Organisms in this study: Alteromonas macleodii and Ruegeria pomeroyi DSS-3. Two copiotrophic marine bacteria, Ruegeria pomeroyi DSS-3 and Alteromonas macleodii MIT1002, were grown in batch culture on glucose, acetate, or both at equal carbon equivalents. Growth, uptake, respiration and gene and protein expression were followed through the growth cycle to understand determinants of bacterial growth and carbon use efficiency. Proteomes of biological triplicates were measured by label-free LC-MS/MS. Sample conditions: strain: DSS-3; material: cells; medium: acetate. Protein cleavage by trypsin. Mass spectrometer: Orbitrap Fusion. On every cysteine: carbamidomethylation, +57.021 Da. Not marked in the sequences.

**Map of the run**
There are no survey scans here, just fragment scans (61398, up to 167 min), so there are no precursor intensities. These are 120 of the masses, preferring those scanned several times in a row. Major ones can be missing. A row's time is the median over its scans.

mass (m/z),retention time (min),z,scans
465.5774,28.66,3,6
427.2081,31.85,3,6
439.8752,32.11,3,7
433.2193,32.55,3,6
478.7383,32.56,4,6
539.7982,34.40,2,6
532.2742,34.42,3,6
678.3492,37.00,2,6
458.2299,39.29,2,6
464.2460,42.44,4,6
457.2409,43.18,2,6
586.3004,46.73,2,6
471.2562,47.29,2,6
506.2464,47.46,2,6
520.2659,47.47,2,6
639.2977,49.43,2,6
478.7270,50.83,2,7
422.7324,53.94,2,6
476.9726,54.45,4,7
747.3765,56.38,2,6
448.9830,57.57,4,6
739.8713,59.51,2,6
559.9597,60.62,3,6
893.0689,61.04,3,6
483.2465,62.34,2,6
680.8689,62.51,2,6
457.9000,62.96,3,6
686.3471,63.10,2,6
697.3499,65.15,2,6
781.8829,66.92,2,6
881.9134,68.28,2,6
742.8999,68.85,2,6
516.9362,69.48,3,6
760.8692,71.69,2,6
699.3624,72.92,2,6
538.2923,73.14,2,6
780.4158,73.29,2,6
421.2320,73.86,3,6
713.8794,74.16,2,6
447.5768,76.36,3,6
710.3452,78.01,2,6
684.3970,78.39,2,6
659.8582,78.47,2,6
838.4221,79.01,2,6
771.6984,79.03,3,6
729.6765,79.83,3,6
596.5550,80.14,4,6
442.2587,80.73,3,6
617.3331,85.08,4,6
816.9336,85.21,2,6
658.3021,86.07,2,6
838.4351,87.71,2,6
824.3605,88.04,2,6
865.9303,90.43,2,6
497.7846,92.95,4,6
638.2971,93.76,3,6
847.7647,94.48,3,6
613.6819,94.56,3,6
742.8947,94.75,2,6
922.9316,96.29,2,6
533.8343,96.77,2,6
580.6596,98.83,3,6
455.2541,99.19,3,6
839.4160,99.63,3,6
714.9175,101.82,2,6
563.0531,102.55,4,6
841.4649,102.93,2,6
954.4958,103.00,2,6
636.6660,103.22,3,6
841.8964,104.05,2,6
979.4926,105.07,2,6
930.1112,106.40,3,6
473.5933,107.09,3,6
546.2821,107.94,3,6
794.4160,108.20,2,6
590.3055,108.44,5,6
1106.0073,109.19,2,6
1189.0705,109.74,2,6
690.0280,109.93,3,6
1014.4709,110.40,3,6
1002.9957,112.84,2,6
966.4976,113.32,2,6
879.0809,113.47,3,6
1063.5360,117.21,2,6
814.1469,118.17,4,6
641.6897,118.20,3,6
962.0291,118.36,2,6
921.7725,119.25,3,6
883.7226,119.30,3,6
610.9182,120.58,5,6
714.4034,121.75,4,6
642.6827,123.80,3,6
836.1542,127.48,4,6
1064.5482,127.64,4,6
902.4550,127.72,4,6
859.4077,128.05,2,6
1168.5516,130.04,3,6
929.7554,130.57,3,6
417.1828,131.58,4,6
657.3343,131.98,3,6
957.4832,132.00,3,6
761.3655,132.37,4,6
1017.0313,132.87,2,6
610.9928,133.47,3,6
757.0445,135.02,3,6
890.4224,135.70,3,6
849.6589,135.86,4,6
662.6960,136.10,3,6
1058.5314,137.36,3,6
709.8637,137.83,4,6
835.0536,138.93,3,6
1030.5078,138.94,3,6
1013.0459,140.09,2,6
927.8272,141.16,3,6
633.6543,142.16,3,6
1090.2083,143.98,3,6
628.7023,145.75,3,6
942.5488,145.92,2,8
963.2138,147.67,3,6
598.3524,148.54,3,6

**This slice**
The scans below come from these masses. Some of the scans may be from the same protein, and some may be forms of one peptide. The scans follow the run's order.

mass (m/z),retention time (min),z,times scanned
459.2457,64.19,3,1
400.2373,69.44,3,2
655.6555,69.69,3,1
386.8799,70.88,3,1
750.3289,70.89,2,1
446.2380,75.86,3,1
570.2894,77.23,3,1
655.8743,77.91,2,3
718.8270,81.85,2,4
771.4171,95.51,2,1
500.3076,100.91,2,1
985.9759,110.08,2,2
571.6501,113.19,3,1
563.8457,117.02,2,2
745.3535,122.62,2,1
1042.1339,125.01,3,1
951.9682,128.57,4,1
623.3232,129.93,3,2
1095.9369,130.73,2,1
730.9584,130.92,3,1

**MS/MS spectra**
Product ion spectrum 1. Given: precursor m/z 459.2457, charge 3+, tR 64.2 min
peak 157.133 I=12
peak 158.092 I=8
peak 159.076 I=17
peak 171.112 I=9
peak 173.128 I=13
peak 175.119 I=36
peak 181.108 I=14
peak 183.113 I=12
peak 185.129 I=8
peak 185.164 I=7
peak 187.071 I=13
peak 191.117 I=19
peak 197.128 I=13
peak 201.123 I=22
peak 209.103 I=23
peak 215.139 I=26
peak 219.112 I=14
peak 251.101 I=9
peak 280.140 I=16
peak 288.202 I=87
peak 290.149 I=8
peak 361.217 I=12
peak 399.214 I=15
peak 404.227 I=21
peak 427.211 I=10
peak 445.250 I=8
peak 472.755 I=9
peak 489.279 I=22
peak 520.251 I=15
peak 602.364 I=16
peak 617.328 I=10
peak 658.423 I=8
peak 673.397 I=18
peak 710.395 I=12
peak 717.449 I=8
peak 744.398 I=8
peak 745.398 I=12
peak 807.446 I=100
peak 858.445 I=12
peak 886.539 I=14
Ion assignments: [(175.119, "y1"), (288.202, "y2"), (710.395, "y6"), (807.446, "y7"), (404.227, "y7++"), (472.755, "y8++"), (617.328, "y11++"), (290.149, "b3"), (158.092, "y1-NH3"), (181.108, "AH-CO internal"), (191.117, "AF-CO internal"), (209.103, "AH internal"), (219.112, "AF internal"), (280.140, "AAH internal"), (427.211, "FAAH internal"), (520.251, "PGHLD internal")]
Peptide candidates:
1. AAFAAHPGHLDLR [0.99]
From: TPR domain protein (SPO2072, Q5LRQ3)

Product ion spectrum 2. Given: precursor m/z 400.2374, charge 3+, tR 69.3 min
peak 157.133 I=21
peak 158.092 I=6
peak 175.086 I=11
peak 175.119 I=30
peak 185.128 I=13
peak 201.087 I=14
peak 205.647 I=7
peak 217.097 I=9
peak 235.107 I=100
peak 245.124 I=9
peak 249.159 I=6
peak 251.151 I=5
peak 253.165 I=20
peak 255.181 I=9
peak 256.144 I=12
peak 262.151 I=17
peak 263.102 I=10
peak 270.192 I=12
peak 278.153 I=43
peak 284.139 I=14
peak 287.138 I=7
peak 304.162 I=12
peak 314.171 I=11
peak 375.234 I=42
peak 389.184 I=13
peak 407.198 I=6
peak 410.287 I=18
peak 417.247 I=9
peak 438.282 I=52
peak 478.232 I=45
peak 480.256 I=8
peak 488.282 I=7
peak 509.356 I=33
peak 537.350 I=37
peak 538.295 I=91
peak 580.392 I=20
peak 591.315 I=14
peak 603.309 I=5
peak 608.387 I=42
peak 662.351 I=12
Ion assignments: [(278.153, "y2"), (407.198, "y3"), (478.232, "y4"), (591.315, "y5"), (662.351, "y6"), (270.192, "b2"), (438.282, "b4"), (537.350, "b5"), (608.387, "b6"), (389.184, "y3-H2O"), (253.165, "b2-NH3"), (175.119, "b3-H2O++"), (410.287, "a4"), (509.356, "a5"), (580.392, "a6"), (314.171, "IAE internal")]
Peptide candidates:
1. IRPAVAIAEMK [0.99]
From: D-alanyl-D-alanine carboxypeptidase/D-alanyl-D-alanine-endopeptidase (dacB, Q5LW91)

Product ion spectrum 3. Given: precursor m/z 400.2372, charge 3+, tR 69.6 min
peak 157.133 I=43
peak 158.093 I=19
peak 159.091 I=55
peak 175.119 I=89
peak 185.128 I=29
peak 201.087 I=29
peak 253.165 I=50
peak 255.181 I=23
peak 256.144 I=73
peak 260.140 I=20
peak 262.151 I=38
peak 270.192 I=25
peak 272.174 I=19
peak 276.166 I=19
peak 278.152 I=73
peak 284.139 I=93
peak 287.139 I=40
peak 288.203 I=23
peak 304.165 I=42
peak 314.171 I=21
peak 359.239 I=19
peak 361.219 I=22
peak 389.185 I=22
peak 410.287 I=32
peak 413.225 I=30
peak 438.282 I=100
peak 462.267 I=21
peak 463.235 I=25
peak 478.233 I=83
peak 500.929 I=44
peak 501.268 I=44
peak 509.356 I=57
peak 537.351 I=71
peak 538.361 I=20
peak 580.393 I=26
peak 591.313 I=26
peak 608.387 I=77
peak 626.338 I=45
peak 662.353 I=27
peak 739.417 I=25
The same precursor as scan 2 and at about the same time. Shared peaks include scan 2's b2, b4, b5, b6, y2, y4, y5 and y6.
Ion assignments: [(278.152, "y2"), (478.233, "y4"), (591.313, "y5"), (662.353, "y6"), (270.192, "b2"), (438.282, "b4"), (537.351, "b5"), (608.387, "b6"), (260.140, "y2-H2O"), (389.185, "y3-H2O"), (253.165, "b2-NH3"), (175.119, "b3-H2O++"), (410.287, "a4"), (509.356, "a5"), (580.393, "a6"), (314.171, "IAE internal")]
Peptide candidates:
1. IRPAVAIAEMK [0.99]
From: D-alanyl-D-alanine carboxypeptidase/D-alanyl-D-alanine-endopeptidase (dacB, Q5LW91)

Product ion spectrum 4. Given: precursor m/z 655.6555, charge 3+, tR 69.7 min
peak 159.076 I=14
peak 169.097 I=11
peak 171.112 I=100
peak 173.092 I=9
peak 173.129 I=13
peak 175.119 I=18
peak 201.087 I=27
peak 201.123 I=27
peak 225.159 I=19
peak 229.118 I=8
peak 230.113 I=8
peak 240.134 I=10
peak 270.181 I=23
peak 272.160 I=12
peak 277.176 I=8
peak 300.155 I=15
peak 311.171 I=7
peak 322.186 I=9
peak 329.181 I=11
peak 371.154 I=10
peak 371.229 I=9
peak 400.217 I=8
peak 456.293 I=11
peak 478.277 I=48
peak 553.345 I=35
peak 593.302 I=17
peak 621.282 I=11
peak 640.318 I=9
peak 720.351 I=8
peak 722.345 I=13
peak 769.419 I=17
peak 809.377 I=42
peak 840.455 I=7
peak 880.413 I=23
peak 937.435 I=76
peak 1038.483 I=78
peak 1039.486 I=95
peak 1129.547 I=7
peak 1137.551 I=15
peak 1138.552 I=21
Ion assignments: nothing assigned
Peptide candidates: unidentified
Several fragments fit a peptide of similar m/z: VAVTGASEDGVFR (2+), giving b2 171.112, y1 175.119, b3 270.181, y2 322.186, b4 371.229, y4 478.277, y5 593.302, y6 722.345, y7 809.377, y8 880.413, y9 937.435, y10 1038.483, y11 1137.551

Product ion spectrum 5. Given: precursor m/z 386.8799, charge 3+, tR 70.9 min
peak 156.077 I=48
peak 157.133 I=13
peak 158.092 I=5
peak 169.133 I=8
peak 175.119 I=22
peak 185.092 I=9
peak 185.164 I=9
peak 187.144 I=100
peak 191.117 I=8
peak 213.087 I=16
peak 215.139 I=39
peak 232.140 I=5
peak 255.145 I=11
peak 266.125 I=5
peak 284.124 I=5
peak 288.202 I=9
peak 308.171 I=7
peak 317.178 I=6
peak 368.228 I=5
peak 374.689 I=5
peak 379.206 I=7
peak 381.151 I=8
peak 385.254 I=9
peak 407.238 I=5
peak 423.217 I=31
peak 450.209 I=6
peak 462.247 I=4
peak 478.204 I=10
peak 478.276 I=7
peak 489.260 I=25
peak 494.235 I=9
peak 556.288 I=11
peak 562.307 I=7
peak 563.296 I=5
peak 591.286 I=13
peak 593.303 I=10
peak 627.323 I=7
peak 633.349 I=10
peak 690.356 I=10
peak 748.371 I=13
Ion assignments: [(156.077, "y1"), (255.145, "y2"), (368.228, "y3"), (562.307, "y5"), (633.349, "y6"), (317.178, "y6++"), (748.371, "y7"), (374.689, "y7++"), (423.217, "y8++"), (215.139, "b2"), (187.144, "a2"), (185.092, "PD-CO internal"), (213.087, "PD internal"), (266.125, "AGH internal"), (284.124, "PDA internal"), (308.171, "GHL internal"), (379.206, "AGHL internal"), (381.151, "DAGH internal"), (407.238, "GHLV internal"), (478.204, "PDAGH internal"), (591.286, "PDAGHL internal")]
Peptide candidates:
1. TLVPDAGHLVH [0.99]
From: TPR domain protein (SPO2072, Q5LRQ3)

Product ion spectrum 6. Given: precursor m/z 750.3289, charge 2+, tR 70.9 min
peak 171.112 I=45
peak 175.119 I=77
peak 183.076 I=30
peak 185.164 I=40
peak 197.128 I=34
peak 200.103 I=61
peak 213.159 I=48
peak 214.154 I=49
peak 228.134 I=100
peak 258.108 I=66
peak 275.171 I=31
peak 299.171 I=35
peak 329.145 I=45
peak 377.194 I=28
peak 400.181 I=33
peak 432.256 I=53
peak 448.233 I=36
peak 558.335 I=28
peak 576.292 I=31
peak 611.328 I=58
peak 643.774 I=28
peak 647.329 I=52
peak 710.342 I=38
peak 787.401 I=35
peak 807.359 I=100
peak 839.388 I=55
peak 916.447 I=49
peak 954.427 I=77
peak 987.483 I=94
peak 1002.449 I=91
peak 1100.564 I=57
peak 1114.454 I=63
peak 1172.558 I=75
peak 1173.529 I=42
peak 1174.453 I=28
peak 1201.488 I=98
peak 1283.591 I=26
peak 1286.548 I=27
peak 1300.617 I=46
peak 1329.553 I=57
Ion assignments: [(175.119, "y1"), (377.194, "y3"), (448.233, "y4"), (576.292, "y5"), (647.329, "y6"), (807.359, "y7"), (954.427, "y8"), (1114.454, "y9"), (1201.488, "y10"), (1329.553, "y12"), (171.112, "b2"), (228.134, "b3"), (299.171, "b4")]
Peptide candidates:
1. AVGASCFCAQAAMR [0.99]
From: TPR domain protein (SPO2072, Q5LRQ3)

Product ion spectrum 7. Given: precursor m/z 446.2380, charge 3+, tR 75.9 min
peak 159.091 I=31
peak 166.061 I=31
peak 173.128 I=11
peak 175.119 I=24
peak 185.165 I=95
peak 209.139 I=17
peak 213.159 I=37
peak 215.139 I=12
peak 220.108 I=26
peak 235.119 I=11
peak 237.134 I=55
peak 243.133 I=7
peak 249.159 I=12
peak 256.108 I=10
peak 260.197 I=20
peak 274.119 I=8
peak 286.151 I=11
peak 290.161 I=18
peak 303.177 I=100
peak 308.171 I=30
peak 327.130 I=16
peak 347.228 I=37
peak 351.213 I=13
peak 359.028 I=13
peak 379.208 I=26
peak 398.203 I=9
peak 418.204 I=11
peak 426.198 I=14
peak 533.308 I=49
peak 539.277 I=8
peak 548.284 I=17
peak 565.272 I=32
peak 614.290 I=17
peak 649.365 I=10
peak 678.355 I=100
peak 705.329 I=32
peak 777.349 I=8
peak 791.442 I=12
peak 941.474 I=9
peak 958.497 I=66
Ion assignments: [(260.197, "y2"), (347.228, "y3"), (533.308, "y4"), (958.497, "y8"), (548.284, "y9++"), (379.208, "b4"), (705.329, "b7"), (941.474, "y8-NH3"), (539.277, "y9-H2O++"), (351.213, "a4"), (308.171, "AVH internal"), (327.130, "PDN internal"), (426.198, "PDNV internal"), (159.091, "W immonium")]
Peptide candidates:
1. AAVHPDNVWSLK [0.99]
From: TPR domain protein (SPO2072, Q5LRQ3)
Apparently also in the isolation window: VILFDQR (2+), giving y1 175.119, b2 213.159, y2 303.177, y3 418.204, y4 565.272, y5 678.355, y6 791.442

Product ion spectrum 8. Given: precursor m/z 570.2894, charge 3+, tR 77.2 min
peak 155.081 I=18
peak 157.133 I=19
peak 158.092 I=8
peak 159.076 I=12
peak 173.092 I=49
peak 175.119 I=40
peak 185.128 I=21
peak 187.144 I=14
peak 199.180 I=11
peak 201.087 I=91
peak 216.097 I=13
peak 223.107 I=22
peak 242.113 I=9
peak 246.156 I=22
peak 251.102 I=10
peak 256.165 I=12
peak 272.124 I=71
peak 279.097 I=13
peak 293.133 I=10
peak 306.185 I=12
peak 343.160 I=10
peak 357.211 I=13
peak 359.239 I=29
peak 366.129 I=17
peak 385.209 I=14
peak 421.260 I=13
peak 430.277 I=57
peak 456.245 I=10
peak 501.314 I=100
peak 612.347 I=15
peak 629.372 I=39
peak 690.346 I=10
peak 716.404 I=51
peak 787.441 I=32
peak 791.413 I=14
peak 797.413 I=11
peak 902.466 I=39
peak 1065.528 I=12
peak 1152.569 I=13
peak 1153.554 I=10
Ion assignments: [(175.119, "y1"), (246.156, "y2"), (359.239, "y3"), (430.277, "y4"), (501.314, "y5"), (629.372, "y6"), (716.404, "y7"), (787.441, "y8"), (902.466, "y9"), (1065.528, "y10"), (1152.569, "y11"), (201.087, "b2"), (272.124, "b3"), (385.209, "b4"), (456.245, "b5"), (158.092, "y1-NH3"), (612.347, "y6-NH3"), (173.092, "a2"), (357.211, "a4"), (157.133, "AL-CO internal"), (159.076, "AS internal"), (185.128, "AL internal"), (216.097, "SQ internal"), (223.107, "SY-CO internal"), (251.102, "SY internal"), (256.165, "ALA internal"), (279.097, "YD internal"), (366.129, "SYD internal")]
Peptide candidates:
1. AEALATSYDASQAALAR [0.99]
From: TPR domain protein (SPO2072, Q5LRQ3)

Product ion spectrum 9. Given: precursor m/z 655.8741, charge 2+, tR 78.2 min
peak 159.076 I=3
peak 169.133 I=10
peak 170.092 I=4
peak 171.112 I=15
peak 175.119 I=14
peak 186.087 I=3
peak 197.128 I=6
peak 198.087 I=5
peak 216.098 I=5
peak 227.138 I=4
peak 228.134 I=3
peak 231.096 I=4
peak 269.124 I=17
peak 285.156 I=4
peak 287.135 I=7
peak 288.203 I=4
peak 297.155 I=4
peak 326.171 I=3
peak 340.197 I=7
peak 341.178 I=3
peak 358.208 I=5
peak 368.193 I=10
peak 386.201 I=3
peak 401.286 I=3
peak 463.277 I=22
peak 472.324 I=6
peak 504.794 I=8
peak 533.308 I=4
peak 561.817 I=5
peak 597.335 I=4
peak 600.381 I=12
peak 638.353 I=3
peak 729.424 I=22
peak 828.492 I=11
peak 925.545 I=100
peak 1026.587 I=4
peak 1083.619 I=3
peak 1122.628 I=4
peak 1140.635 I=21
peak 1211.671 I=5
Ion assignments: [(175.119, "y1"), (288.203, "y2"), (401.286, "y3"), (472.324, "y4"), (600.381, "y5"), (729.424, "y6"), (828.492, "y7"), (925.545, "y8"), (463.277, "y8++"), (1026.587, "y9"), (1083.619, "y10"), (1140.635, "y11"), (1211.671, "y12"), (171.112, "b2"), (228.134, "b3"), (285.156, "b4"), (386.201, "b5"), (504.794, "y9-H2O++"), (533.308, "y10-H2O++"), (1122.628, "y11-H2O"), (561.817, "y11-H2O++"), (597.335, "y12-H2O++"), (368.193, "b5-H2O"), (358.208, "a5"), (159.076, "GT internal"), (169.133, "PV-CO internal"), (186.087, "AGG internal"), (197.128, "PV internal"), (198.087, "GGT-H2O internal"), (216.098, "GGT internal"), (287.135, "AGGT internal"), (326.171, "PVE internal"), (638.353, "PVEQAL internal")]
Peptide candidates:
1. VAGGTPVEQALIR [0.99]
From: TPR domain protein (SPO2072, Q5LRQ3)

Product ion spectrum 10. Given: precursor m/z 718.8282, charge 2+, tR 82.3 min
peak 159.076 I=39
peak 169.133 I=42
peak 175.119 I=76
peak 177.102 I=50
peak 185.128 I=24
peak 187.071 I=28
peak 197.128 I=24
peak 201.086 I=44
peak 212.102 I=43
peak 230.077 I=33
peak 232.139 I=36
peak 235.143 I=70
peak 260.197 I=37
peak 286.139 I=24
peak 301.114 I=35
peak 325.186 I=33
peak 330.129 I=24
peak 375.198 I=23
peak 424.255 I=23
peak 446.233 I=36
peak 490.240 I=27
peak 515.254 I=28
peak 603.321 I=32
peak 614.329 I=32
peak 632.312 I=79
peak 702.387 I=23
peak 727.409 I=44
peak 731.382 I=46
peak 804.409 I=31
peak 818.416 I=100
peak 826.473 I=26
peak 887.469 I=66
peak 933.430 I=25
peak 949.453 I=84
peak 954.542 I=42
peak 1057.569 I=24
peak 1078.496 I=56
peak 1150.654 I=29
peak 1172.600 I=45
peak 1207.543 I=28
Ion assignments: [(175.119, "y1"), (375.198, "y3"), (446.233, "y4"), (632.312, "y5"), (731.382, "y6"), (818.416, "y7"), (949.453, "y8"), (1078.496, "y9"), (1207.543, "y10"), (159.076, "b2"), (212.102, "b3-H2O"), (330.129, "AEE internal")]
Peptide candidates:
1. ASAEEMSVWAAER [0.99]
From: D-alanyl-D-alanine carboxypeptidase/D-alanyl-D-alanine-endopeptidase (dacB, Q5LW91)

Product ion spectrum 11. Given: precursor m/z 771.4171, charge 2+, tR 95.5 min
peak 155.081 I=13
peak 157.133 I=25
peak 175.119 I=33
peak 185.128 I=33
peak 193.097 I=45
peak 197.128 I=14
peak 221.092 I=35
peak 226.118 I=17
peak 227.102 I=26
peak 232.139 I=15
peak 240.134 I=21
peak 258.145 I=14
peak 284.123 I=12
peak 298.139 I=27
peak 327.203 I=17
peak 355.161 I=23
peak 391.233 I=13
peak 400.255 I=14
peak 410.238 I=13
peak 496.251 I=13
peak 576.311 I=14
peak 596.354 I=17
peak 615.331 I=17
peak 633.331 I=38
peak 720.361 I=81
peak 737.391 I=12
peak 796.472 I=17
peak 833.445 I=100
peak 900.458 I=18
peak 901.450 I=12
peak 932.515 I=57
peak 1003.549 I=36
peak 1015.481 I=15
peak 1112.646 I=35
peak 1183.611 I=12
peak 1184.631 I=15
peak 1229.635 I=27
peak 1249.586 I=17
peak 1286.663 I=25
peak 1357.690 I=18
Ion assignments: [(175.119, "y1"), (232.139, "y2"), (576.311, "y6"), (633.331, "y7"), (720.361, "y8"), (833.445, "y9"), (932.515, "y10"), (1003.549, "y11"), (1229.635, "y13"), (615.331, "y13++"), (1286.663, "y14"), (1357.690, "y15"), (185.128, "b2"), (410.238, "b5"), (157.133, "a2"), (155.081, "GP internal"), (226.118, "AGP internal"), (227.102, "PE internal"), (240.134, "LSG-H2O internal"), (258.145, "LSG internal"), (284.123, "GPE internal"), (298.139, "PEA internal"), (355.161, "AGPE internal")]
Peptide candidates:
1. ALAGPEAVLSGSGLSGR [0.99]
From: D-alanyl-D-alanine carboxypeptidase/D-alanyl-D-alanine-endopeptidase (dacB, Q5LW91)
Apparently also in the isolation window: GYASFDYQLTGYR (2+), giving b2 221.092, y4 496.251, y6 737.391, y7 900.458, y8 1015.481, y10 1249.586

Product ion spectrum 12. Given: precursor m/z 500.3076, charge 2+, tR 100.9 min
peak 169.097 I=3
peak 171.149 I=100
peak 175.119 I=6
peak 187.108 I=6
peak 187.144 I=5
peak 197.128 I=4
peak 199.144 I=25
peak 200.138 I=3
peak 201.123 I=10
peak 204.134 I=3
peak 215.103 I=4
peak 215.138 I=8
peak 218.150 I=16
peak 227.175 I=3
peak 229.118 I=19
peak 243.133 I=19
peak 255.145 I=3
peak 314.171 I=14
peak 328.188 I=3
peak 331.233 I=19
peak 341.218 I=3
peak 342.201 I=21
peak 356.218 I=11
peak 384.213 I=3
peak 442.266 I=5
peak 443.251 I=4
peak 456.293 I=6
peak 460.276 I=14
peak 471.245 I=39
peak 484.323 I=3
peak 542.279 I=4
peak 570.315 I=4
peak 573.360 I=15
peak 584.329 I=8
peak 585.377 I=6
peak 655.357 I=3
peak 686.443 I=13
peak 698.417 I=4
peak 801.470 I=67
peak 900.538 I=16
Ion assignments: [(218.150, "y2"), (331.233, "y3"), (460.276, "y4"), (573.360, "y5"), (686.443, "y6"), (801.470, "y7"), (900.538, "y8"), (199.144, "b2"), (314.171, "b3"), (200.138, "y2-H2O"), (201.123, "y2-NH3"), (442.266, "y4-H2O"), (443.251, "y4-NH3"), (171.149, "a2"), (187.108, "VD-CO internal"), (215.103, "VD internal"), (215.138, "LE-CO internal"), (227.175, "LL internal"), (229.118, "DL internal"), (243.133, "LE internal"), (328.188, "VDL internal"), (342.201, "DLL internal"), (356.218, "LLE internal"), (471.245, "DLLE internal")]
Peptide candidates:
1. VVDLLEIAK [0.99]
From: TPR domain protein (SPO2072, Q5LRQ3)

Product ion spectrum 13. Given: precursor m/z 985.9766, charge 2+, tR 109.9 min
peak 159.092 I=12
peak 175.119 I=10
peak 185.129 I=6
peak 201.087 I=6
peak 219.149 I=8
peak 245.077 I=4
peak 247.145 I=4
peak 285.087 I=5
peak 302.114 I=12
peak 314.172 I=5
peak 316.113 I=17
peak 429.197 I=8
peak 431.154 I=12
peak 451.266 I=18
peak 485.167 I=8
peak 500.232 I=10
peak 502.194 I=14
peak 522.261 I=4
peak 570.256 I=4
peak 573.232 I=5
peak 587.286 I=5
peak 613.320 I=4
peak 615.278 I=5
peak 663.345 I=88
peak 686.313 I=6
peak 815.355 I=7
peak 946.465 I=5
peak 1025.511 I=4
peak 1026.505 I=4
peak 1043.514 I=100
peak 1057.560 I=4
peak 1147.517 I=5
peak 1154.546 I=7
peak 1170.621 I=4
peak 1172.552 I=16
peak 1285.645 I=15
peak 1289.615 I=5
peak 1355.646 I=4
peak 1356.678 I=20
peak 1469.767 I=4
Ion assignments: [(175.119, "y1"), (451.266, "y3"), (663.345, "y5"), (946.465, "y8"), (1043.514, "y9"), (522.261, "y9++"), (1172.552, "y10"), (1285.645, "y11"), (1356.678, "y12"), (1469.767, "y13"), (302.114, "b2"), (431.154, "b3"), (502.194, "b4"), (615.278, "b5"), (686.313, "b6"), (1154.546, "y10-H2O"), (587.286, "a5"), (185.129, "AI internal"), (201.087, "EA internal"), (245.077, "DE internal"), (314.172, "EAI internal"), (316.113, "DEA internal"), (429.197, "DEAI internal"), (159.092, "W immonium")]
Peptide candidates:
1. WDEAIALEPPADPDLYR [0.99]
From: TPR domain protein (SPO2072, Q5LRQ3)

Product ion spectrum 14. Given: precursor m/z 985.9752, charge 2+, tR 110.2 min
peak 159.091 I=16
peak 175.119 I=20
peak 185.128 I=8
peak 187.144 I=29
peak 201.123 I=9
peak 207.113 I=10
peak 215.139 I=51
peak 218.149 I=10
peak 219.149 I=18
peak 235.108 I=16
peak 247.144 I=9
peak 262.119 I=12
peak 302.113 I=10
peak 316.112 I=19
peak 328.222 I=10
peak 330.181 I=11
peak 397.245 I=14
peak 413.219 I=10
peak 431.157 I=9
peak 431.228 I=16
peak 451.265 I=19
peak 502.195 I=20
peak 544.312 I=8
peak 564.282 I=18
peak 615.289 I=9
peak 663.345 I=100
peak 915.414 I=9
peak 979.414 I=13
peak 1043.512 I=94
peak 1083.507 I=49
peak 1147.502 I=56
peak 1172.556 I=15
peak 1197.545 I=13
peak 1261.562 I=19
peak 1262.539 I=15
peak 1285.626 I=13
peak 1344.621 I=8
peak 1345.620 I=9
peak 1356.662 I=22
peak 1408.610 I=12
Same precursor as scan 13 and at about the same time. Shared peaks include that scan's b2, b3, b4, y1, y3, y5, y9 and y10.
Ion assignments: [(175.119, "y1"), (451.265, "y3"), (663.345, "y5"), (1043.512, "y9"), (1172.556, "y10"), (302.113, "b2"), (431.157, "b3"), (502.195, "b4"), (185.128, "AI internal"), (316.112, "DEA internal"), (159.091, "W immonium")]
Peptide candidates:
1. WDEAIALEPPADPDLYR [0.99]
From: TPR domain protein (SPO2072, Q5LRQ3)

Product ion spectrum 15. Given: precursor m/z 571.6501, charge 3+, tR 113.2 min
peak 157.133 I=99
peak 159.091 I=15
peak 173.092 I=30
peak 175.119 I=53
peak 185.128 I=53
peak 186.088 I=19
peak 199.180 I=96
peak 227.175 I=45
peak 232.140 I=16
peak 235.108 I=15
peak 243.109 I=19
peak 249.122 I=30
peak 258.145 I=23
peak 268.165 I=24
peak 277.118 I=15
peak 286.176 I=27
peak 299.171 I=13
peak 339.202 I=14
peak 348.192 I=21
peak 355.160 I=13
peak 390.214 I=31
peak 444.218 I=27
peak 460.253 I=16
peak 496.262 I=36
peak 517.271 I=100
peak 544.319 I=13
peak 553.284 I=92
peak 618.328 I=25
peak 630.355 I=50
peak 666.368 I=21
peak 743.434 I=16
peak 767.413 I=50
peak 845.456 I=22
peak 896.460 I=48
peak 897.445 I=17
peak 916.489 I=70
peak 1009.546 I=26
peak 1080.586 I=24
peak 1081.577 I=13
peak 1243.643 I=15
Ion assignments: [(175.119, "y1"), (496.262, "y4"), (553.284, "y5"), (666.368, "y6"), (767.413, "y7"), (896.460, "y8"), (1009.546, "y9"), (1080.586, "y10"), (1243.643, "y11"), (185.128, "b2"), (286.176, "b3"), (268.165, "b3-H2O"), (339.202, "b4-H2O"), (157.133, "a2"), (173.092, "TA internal"), (235.108, "YA internal"), (348.192, "ALY internal")]
Peptide candidates:
1. ALTALYALETLGPSHR [0.99]
From: D-alanyl-D-alanine carboxypeptidase/D-alanyl-D-alanine-endopeptidase (dacB, Q5LW91)
Apparently also in the isolation window: LLANIIDGWK (2+), giving b2 227.175, y3 390.214, y5 618.328, y7 845.456, y8 916.489

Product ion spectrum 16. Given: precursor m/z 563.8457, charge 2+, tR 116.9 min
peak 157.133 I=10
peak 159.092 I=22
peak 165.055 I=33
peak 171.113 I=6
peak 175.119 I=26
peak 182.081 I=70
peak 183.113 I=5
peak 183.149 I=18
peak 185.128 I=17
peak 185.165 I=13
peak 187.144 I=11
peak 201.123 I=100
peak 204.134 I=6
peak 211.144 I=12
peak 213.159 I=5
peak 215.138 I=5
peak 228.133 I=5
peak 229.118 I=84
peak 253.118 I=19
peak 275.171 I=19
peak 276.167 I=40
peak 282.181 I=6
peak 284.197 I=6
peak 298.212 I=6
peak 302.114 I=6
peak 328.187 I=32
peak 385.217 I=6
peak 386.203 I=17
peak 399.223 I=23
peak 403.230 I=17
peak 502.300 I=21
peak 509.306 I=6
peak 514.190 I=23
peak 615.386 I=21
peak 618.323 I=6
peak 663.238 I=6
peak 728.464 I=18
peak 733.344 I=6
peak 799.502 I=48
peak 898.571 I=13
Ion assignments: [(204.134, "y2"), (275.171, "y3"), (403.230, "y4"), (502.300, "y5"), (615.386, "y6"), (728.464, "y7"), (799.502, "y8"), (898.571, "y9"), (229.118, "b2"), (328.187, "b3"), (399.223, "b4"), (385.217, "y4-H2O"), (386.203, "y4-NH3"), (201.123, "a2"), (157.133, "AI-CO internal"), (171.113, "VA internal"), (185.128, "AI internal"), (185.165, "LV-CO internal"), (213.159, "LV internal"), (228.133, "VQ internal"), (284.197, "LVA internal"), (298.212, "AIL internal")]
Peptide candidates:
1. DLVAILVQAGK [0.99]
From: D-alanyl-D-alanine carboxypeptidase/D-alanyl-D-alanine-endopeptidase (dacB, Q5LW91)

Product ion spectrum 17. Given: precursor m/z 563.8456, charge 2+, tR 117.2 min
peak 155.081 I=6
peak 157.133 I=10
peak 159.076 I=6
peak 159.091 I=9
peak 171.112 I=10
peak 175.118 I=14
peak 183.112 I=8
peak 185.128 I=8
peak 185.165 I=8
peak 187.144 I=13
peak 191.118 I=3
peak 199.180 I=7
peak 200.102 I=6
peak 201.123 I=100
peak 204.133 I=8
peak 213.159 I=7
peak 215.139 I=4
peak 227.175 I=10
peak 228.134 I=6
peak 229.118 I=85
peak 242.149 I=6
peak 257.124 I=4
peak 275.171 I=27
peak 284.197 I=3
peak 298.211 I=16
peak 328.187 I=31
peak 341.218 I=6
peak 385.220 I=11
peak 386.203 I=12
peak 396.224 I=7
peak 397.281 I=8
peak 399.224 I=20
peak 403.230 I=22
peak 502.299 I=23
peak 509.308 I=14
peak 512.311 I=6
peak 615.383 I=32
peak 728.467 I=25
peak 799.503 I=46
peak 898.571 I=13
The same precursor as scan 16 and at about the same time. Recurring here: scan 16's y2, y3, y4, y5, y6, y7, y8 and y9.
Ion assignments: [(204.133, "y2"), (275.171, "y3"), (403.230, "y4"), (502.299, "y5"), (615.383, "y6"), (728.467, "y7"), (799.503, "y8"), (898.571, "y9"), (229.118, "b2"), (328.187, "b3"), (399.224, "b4"), (512.311, "b5"), (385.220, "y4-H2O"), (386.203, "y4-NH3"), (201.123, "a2"), (157.133, "AI-CO internal"), (171.112, "VA internal"), (185.128, "AI internal"), (185.165, "LV-CO internal"), (199.180, "IL-CO internal"), (200.102, "QA internal"), (213.159, "LV internal"), (227.175, "IL internal"), (228.134, "VQ internal"), (257.124, "QAG internal"), (284.197, "LVA internal"), (298.211, "AIL internal"), (341.218, "LVQ internal"), (397.281, "LVAI internal")]
Peptide candidates:
1. DLVAILVQAGK [0.99]
From: D-alanyl-D-alanine carboxypeptidase/D-alanyl-D-alanine-endopeptidase (dacB, Q5LW91)

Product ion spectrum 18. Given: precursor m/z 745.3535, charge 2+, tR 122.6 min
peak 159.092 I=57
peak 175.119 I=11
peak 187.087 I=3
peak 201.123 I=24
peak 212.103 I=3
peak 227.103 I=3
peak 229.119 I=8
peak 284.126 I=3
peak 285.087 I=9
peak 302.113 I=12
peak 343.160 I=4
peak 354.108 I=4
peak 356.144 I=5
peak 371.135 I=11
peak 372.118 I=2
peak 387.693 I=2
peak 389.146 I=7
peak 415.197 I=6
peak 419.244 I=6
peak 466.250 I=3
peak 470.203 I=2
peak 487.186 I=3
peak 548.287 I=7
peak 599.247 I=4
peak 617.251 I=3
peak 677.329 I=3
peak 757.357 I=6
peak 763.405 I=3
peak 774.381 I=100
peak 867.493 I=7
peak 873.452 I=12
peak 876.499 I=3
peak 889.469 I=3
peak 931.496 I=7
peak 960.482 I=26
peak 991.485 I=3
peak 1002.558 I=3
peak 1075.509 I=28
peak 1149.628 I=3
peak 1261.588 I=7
Ion assignments: [(175.119, "y1"), (419.244, "y3"), (548.287, "y4"), (677.329, "y5"), (774.381, "y6"), (387.693, "y6++"), (873.452, "y7"), (960.482, "y8"), (1075.509, "y9"), (1261.588, "y10"), (229.119, "b2"), (415.197, "b3"), (617.251, "b5"), (757.357, "y6-NH3"), (599.247, "b5-H2O"), (201.123, "a2"), (227.103, "PE internal"), (302.113, "WD internal"), (356.144, "PEE internal"), (371.135, "WDS-H2O internal"), (389.146, "WDS internal"), (487.186, "PEEM internal"), (159.092, "W immonium")]
Peptide candidates:
1. DLWDSVPEEMLR [0.99]
From: TPR domain protein (SPO2072, Q5LRQ3)

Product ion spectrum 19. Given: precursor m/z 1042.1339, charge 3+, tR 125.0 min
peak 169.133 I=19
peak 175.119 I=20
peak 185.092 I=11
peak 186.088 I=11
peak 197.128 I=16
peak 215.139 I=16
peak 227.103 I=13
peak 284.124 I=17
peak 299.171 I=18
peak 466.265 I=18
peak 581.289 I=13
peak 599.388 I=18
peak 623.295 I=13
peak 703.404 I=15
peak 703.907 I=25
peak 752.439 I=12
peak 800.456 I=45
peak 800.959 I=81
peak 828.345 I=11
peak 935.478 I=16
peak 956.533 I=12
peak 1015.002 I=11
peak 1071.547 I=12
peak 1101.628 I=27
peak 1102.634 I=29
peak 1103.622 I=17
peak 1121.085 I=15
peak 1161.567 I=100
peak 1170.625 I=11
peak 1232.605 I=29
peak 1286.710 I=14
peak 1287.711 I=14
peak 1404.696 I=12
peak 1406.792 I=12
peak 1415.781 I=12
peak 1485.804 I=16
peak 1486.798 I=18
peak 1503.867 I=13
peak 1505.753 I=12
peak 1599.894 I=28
Ion assignments: [(175.119, "y1"), (623.295, "y4"), (935.478, "y7"), (1161.567, "y9"), (581.289, "y9++"), (1232.605, "y10"), (1404.696, "y12"), (1505.753, "y13"), (828.345, "b7"), (299.171, "LGQ internal")]
Peptide candidates:
1. TDYGYDLGQYSCPVTTAAPEAQLWFDR [0.90]
From: TPR domain protein (SPO2072, Q5LRQ3)

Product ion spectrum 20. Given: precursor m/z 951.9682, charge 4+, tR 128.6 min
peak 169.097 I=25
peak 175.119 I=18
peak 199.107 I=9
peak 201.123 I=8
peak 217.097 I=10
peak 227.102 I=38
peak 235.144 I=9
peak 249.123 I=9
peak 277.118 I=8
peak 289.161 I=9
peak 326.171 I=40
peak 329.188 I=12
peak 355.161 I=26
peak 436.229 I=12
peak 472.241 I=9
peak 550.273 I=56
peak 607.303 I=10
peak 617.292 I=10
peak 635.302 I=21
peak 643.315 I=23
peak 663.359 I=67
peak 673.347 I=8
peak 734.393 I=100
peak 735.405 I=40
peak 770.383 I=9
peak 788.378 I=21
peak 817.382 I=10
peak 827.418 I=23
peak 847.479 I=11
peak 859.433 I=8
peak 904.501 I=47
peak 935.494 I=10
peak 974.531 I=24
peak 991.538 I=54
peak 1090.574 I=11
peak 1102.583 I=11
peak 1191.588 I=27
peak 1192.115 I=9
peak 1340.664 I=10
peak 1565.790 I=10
Ion assignments: [(175.119, "y1"), (289.161, "y2"), (436.229, "y3"), (550.273, "y4"), (663.359, "y5"), (734.393, "y6"), (847.479, "y7"), (904.501, "y8"), (991.538, "y9"), (1565.790, "y15"), (1191.588, "y22++"), (635.302, "b6"), (1340.664, "y25-NH3++"), (617.292, "b6-H2O"), (235.144, "a2"), (169.097, "PA internal"), (199.107, "PE-CO internal"), (201.123, "SL internal"), (227.102, "PE internal"), (326.171, "PEV internal"), (355.161, "PEQ internal")]
Peptide candidates:
1. VYDGSLPEVFSIDPEQPEHVGYSPAVSGIALNFNR picked at isotope +1 [0.90]
From: D-alanyl-D-alanine carboxypeptidase/D-alanyl-D-alanine-endopeptidase (dacB, Q5LW91)

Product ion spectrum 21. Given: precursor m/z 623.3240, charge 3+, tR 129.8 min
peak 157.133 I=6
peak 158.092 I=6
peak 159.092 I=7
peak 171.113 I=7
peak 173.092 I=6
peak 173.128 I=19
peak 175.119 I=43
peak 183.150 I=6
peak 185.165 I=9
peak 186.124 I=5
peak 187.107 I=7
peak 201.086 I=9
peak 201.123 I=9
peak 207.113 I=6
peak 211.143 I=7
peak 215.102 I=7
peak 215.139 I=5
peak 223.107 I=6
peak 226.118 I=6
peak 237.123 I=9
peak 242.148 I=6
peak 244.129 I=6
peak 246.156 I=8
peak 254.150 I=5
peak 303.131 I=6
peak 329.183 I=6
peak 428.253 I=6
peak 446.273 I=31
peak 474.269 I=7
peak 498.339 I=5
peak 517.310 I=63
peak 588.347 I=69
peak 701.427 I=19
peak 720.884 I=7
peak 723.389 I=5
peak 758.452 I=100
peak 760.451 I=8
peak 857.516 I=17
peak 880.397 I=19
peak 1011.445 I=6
Ion assignments: [(175.119, "y1"), (246.156, "y2"), (446.273, "y4"), (517.310, "y5"), (588.347, "y6"), (701.427, "y7"), (758.452, "y8"), (857.516, "y9"), (880.397, "b8"), (1011.445, "b9"), (158.092, "y1-NH3"), (223.107, "a2"), (171.113, "GL internal"), (173.092, "TA internal"), (173.128, "TV-CO internal"), (201.086, "AE internal"), (201.123, "TV internal"), (215.139, "LT internal"), (226.118, "AAT-H2O internal"), (242.148, "GLA internal"), (244.129, "AAT internal"), (303.131, "STN internal"), (329.183, "TNL internal")]
Peptide candidates:
1. YSTNLTAEMVGLAATVAR [0.99]
From: D-alanyl-D-alanine carboxypeptidase/D-alanyl-D-alanine-endopeptidase (dacB, Q5LW91)

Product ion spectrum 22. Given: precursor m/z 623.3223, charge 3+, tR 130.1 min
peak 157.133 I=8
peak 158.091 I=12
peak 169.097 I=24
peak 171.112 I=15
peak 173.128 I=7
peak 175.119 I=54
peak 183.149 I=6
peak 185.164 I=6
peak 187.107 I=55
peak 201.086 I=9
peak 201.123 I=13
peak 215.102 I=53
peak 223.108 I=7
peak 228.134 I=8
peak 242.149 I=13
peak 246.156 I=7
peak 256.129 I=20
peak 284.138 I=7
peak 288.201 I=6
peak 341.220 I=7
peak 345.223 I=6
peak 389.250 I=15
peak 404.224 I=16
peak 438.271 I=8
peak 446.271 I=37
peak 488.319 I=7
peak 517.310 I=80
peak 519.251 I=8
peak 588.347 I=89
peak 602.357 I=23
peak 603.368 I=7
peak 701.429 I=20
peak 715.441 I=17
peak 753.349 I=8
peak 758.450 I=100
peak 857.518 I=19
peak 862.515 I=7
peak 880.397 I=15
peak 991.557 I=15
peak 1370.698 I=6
Same precursor as scan 21 and at about the same time. Recurring here: scan 21's y1, y2, y4, y5, y6, y7, y8 and y9.
Ion assignments: [(175.119, "y1"), (246.156, "y2"), (345.223, "y3"), (446.271, "y4"), (517.310, "y5"), (588.347, "y6"), (701.429, "y7"), (758.450, "y8"), (857.518, "y9"), (880.397, "b8"), (158.091, "y1-NH3"), (223.108, "a2"), (171.112, "GL internal"), (173.128, "TV-CO internal"), (201.086, "AE internal"), (201.123, "TV internal"), (228.134, "NL internal"), (242.149, "GLA internal"), (341.220, "VGLA internal")]
Peptide candidates:
1. YSTNLTAEMVGLAATVAR [0.99]
From: D-alanyl-D-alanine carboxypeptidase/D-alanyl-D-alanine-endopeptidase (dacB, Q5LW91)

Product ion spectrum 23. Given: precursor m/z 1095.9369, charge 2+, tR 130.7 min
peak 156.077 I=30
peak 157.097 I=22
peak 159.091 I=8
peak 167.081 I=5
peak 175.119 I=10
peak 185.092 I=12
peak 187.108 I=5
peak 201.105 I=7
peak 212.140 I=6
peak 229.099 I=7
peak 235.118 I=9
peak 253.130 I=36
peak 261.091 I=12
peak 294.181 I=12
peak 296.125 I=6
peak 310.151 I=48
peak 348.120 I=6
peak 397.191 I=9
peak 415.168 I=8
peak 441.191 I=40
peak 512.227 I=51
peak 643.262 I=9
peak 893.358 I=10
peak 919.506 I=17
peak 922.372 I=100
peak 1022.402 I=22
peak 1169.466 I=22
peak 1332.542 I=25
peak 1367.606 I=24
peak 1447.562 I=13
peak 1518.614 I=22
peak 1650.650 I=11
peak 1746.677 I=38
Ion assignments: [(156.077, "y1"), (253.130, "y2"), (310.151, "y3"), (441.191, "y4"), (512.227, "y5"), (643.262, "y6"), (893.358, "y8"), (1332.542, "y11"), (1447.562, "y12"), (1518.614, "y13"), (1746.677, "y15"), (922.372, "y16++"), (261.091, "b2"), (348.120, "b3"), (1022.402, "b9"), (1169.466, "b10"), (235.118, "y2-H2O"), (157.097, "SP-CO internal"), (167.081, "SP-H2O internal"), (185.092, "SP internal"), (201.105, "PM-CO internal"), (229.099, "PM internal"), (397.191, "PPMA internal"), (415.168, "PMAD internal")]
Peptide candidates:
1. MESPPMADYFESYMAMGPH [0.99]
From: TPR domain protein (SPO2072, Q5LRQ3)

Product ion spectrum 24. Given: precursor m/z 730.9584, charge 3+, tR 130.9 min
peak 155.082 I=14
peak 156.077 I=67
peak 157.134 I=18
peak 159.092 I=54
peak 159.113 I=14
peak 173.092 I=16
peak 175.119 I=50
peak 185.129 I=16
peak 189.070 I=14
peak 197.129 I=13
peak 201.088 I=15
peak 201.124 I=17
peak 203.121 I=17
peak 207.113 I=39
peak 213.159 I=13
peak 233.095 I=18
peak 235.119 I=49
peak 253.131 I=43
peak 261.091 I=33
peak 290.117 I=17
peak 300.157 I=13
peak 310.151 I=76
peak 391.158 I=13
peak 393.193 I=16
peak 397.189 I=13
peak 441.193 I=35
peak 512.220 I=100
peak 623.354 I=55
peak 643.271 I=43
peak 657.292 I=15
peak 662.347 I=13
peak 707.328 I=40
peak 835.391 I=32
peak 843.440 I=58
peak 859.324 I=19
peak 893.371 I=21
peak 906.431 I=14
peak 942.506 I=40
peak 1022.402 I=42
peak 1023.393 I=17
Same neutral mass as scan 23, in a different charge state and at about the same time. Recurring here: that scan's b2, b9, y1, y2, y3, y4, y6 and y8.
Ion assignments: [(156.077, "y1"), (253.131, "y2"), (310.151, "y3"), (441.193, "y4"), (643.271, "y6"), (893.371, "y8"), (261.091, "b2"), (859.324, "b8"), (1022.402, "b9"), (235.119, "y2-H2O"), (233.095, "a2"), (155.082, "GP internal"), (189.070, "MG internal"), (397.189, "PPMA internal"), (512.220, "PPMAD internal")]
Peptide candidates:
1. MESPPMADYFESYMAMGPH [0.99]
From: TPR domain protein (SPO2072, Q5LRQ3)

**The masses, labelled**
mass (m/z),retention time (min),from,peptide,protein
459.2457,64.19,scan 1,AAFAAHPGHLDLR,TPR domain protein (Q5LRQ3)
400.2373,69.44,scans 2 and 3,IRPAVAIAEMK,dacB
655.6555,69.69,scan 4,no label,-
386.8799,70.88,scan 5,TLVPDAGHLVH,TPR domain protein (Q5LRQ3)
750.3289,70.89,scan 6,AVGASCFCAQAAMR,TPR domain protein (Q5LRQ3)
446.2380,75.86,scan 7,AAVHPDNVWSLK,TPR domain protein (Q5LRQ3)
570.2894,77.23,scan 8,AEALATSYDASQAALAR,TPR domain protein (Q5LRQ3)
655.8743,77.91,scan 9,VAGGTPVEQALIR,TPR domain protein (Q5LRQ3)
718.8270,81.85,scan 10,ASAEEMSVWAAER,dacB
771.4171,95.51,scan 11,ALAGPEAVLSGSGLSGR,dacB
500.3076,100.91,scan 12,VVDLLEIAK,TPR domain protein (Q5LRQ3)
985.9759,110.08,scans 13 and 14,WDEAIALEPPADPDLYR,TPR domain protein (Q5LRQ3)
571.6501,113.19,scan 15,ALTALYALETLGPSHR,dacB
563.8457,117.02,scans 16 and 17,DLVAILVQAGK,dacB
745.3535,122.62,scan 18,DLWDSVPEEMLR,TPR domain protein (Q5LRQ3)
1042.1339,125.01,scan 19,TDYGYDLGQYSCPVTTAAPEAQLWFDR,TPR domain protein (Q5LRQ3)
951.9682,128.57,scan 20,VYDGSLPEVFSIDPEQPEHVGYSPAVSGIALNFNR picked at isotope +1,dacB
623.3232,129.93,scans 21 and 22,YSTNLTAEMVGLAATVAR,dacB
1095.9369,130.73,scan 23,MESPPMADYFESYMAMGPH,TPR domain protein (Q5LRQ3)
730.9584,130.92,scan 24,MESPPMADYFESYMAMGPH,TPR domain protein (Q5LRQ3)

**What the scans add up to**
- Scans 1, 5, 6, 7, 8, 9, 12, 13, 14, 18, 19, 23 and 24: 11 peptides of TPR domain protein (SPO2072, Q5LRQ3). These scans cover residues 4-30, 85-114, 142-154, 232-242, 311-341, 349-365, 413-421, 498-509 and 541-554 of its 557 residues.
- Scans 2, 3, 10, 11, 15, 16, 17, 20, 21 and 22: 7 peptides of D-alanyl-D-alanine carboxypeptidase/D-alanyl-D-alanine-endopeptidase (dacB, Q5LW91). These scans cover residues 43-59, 90-105, 161-195, 218-228, 321-338, 347-359 and 383-393 of its 496 residues.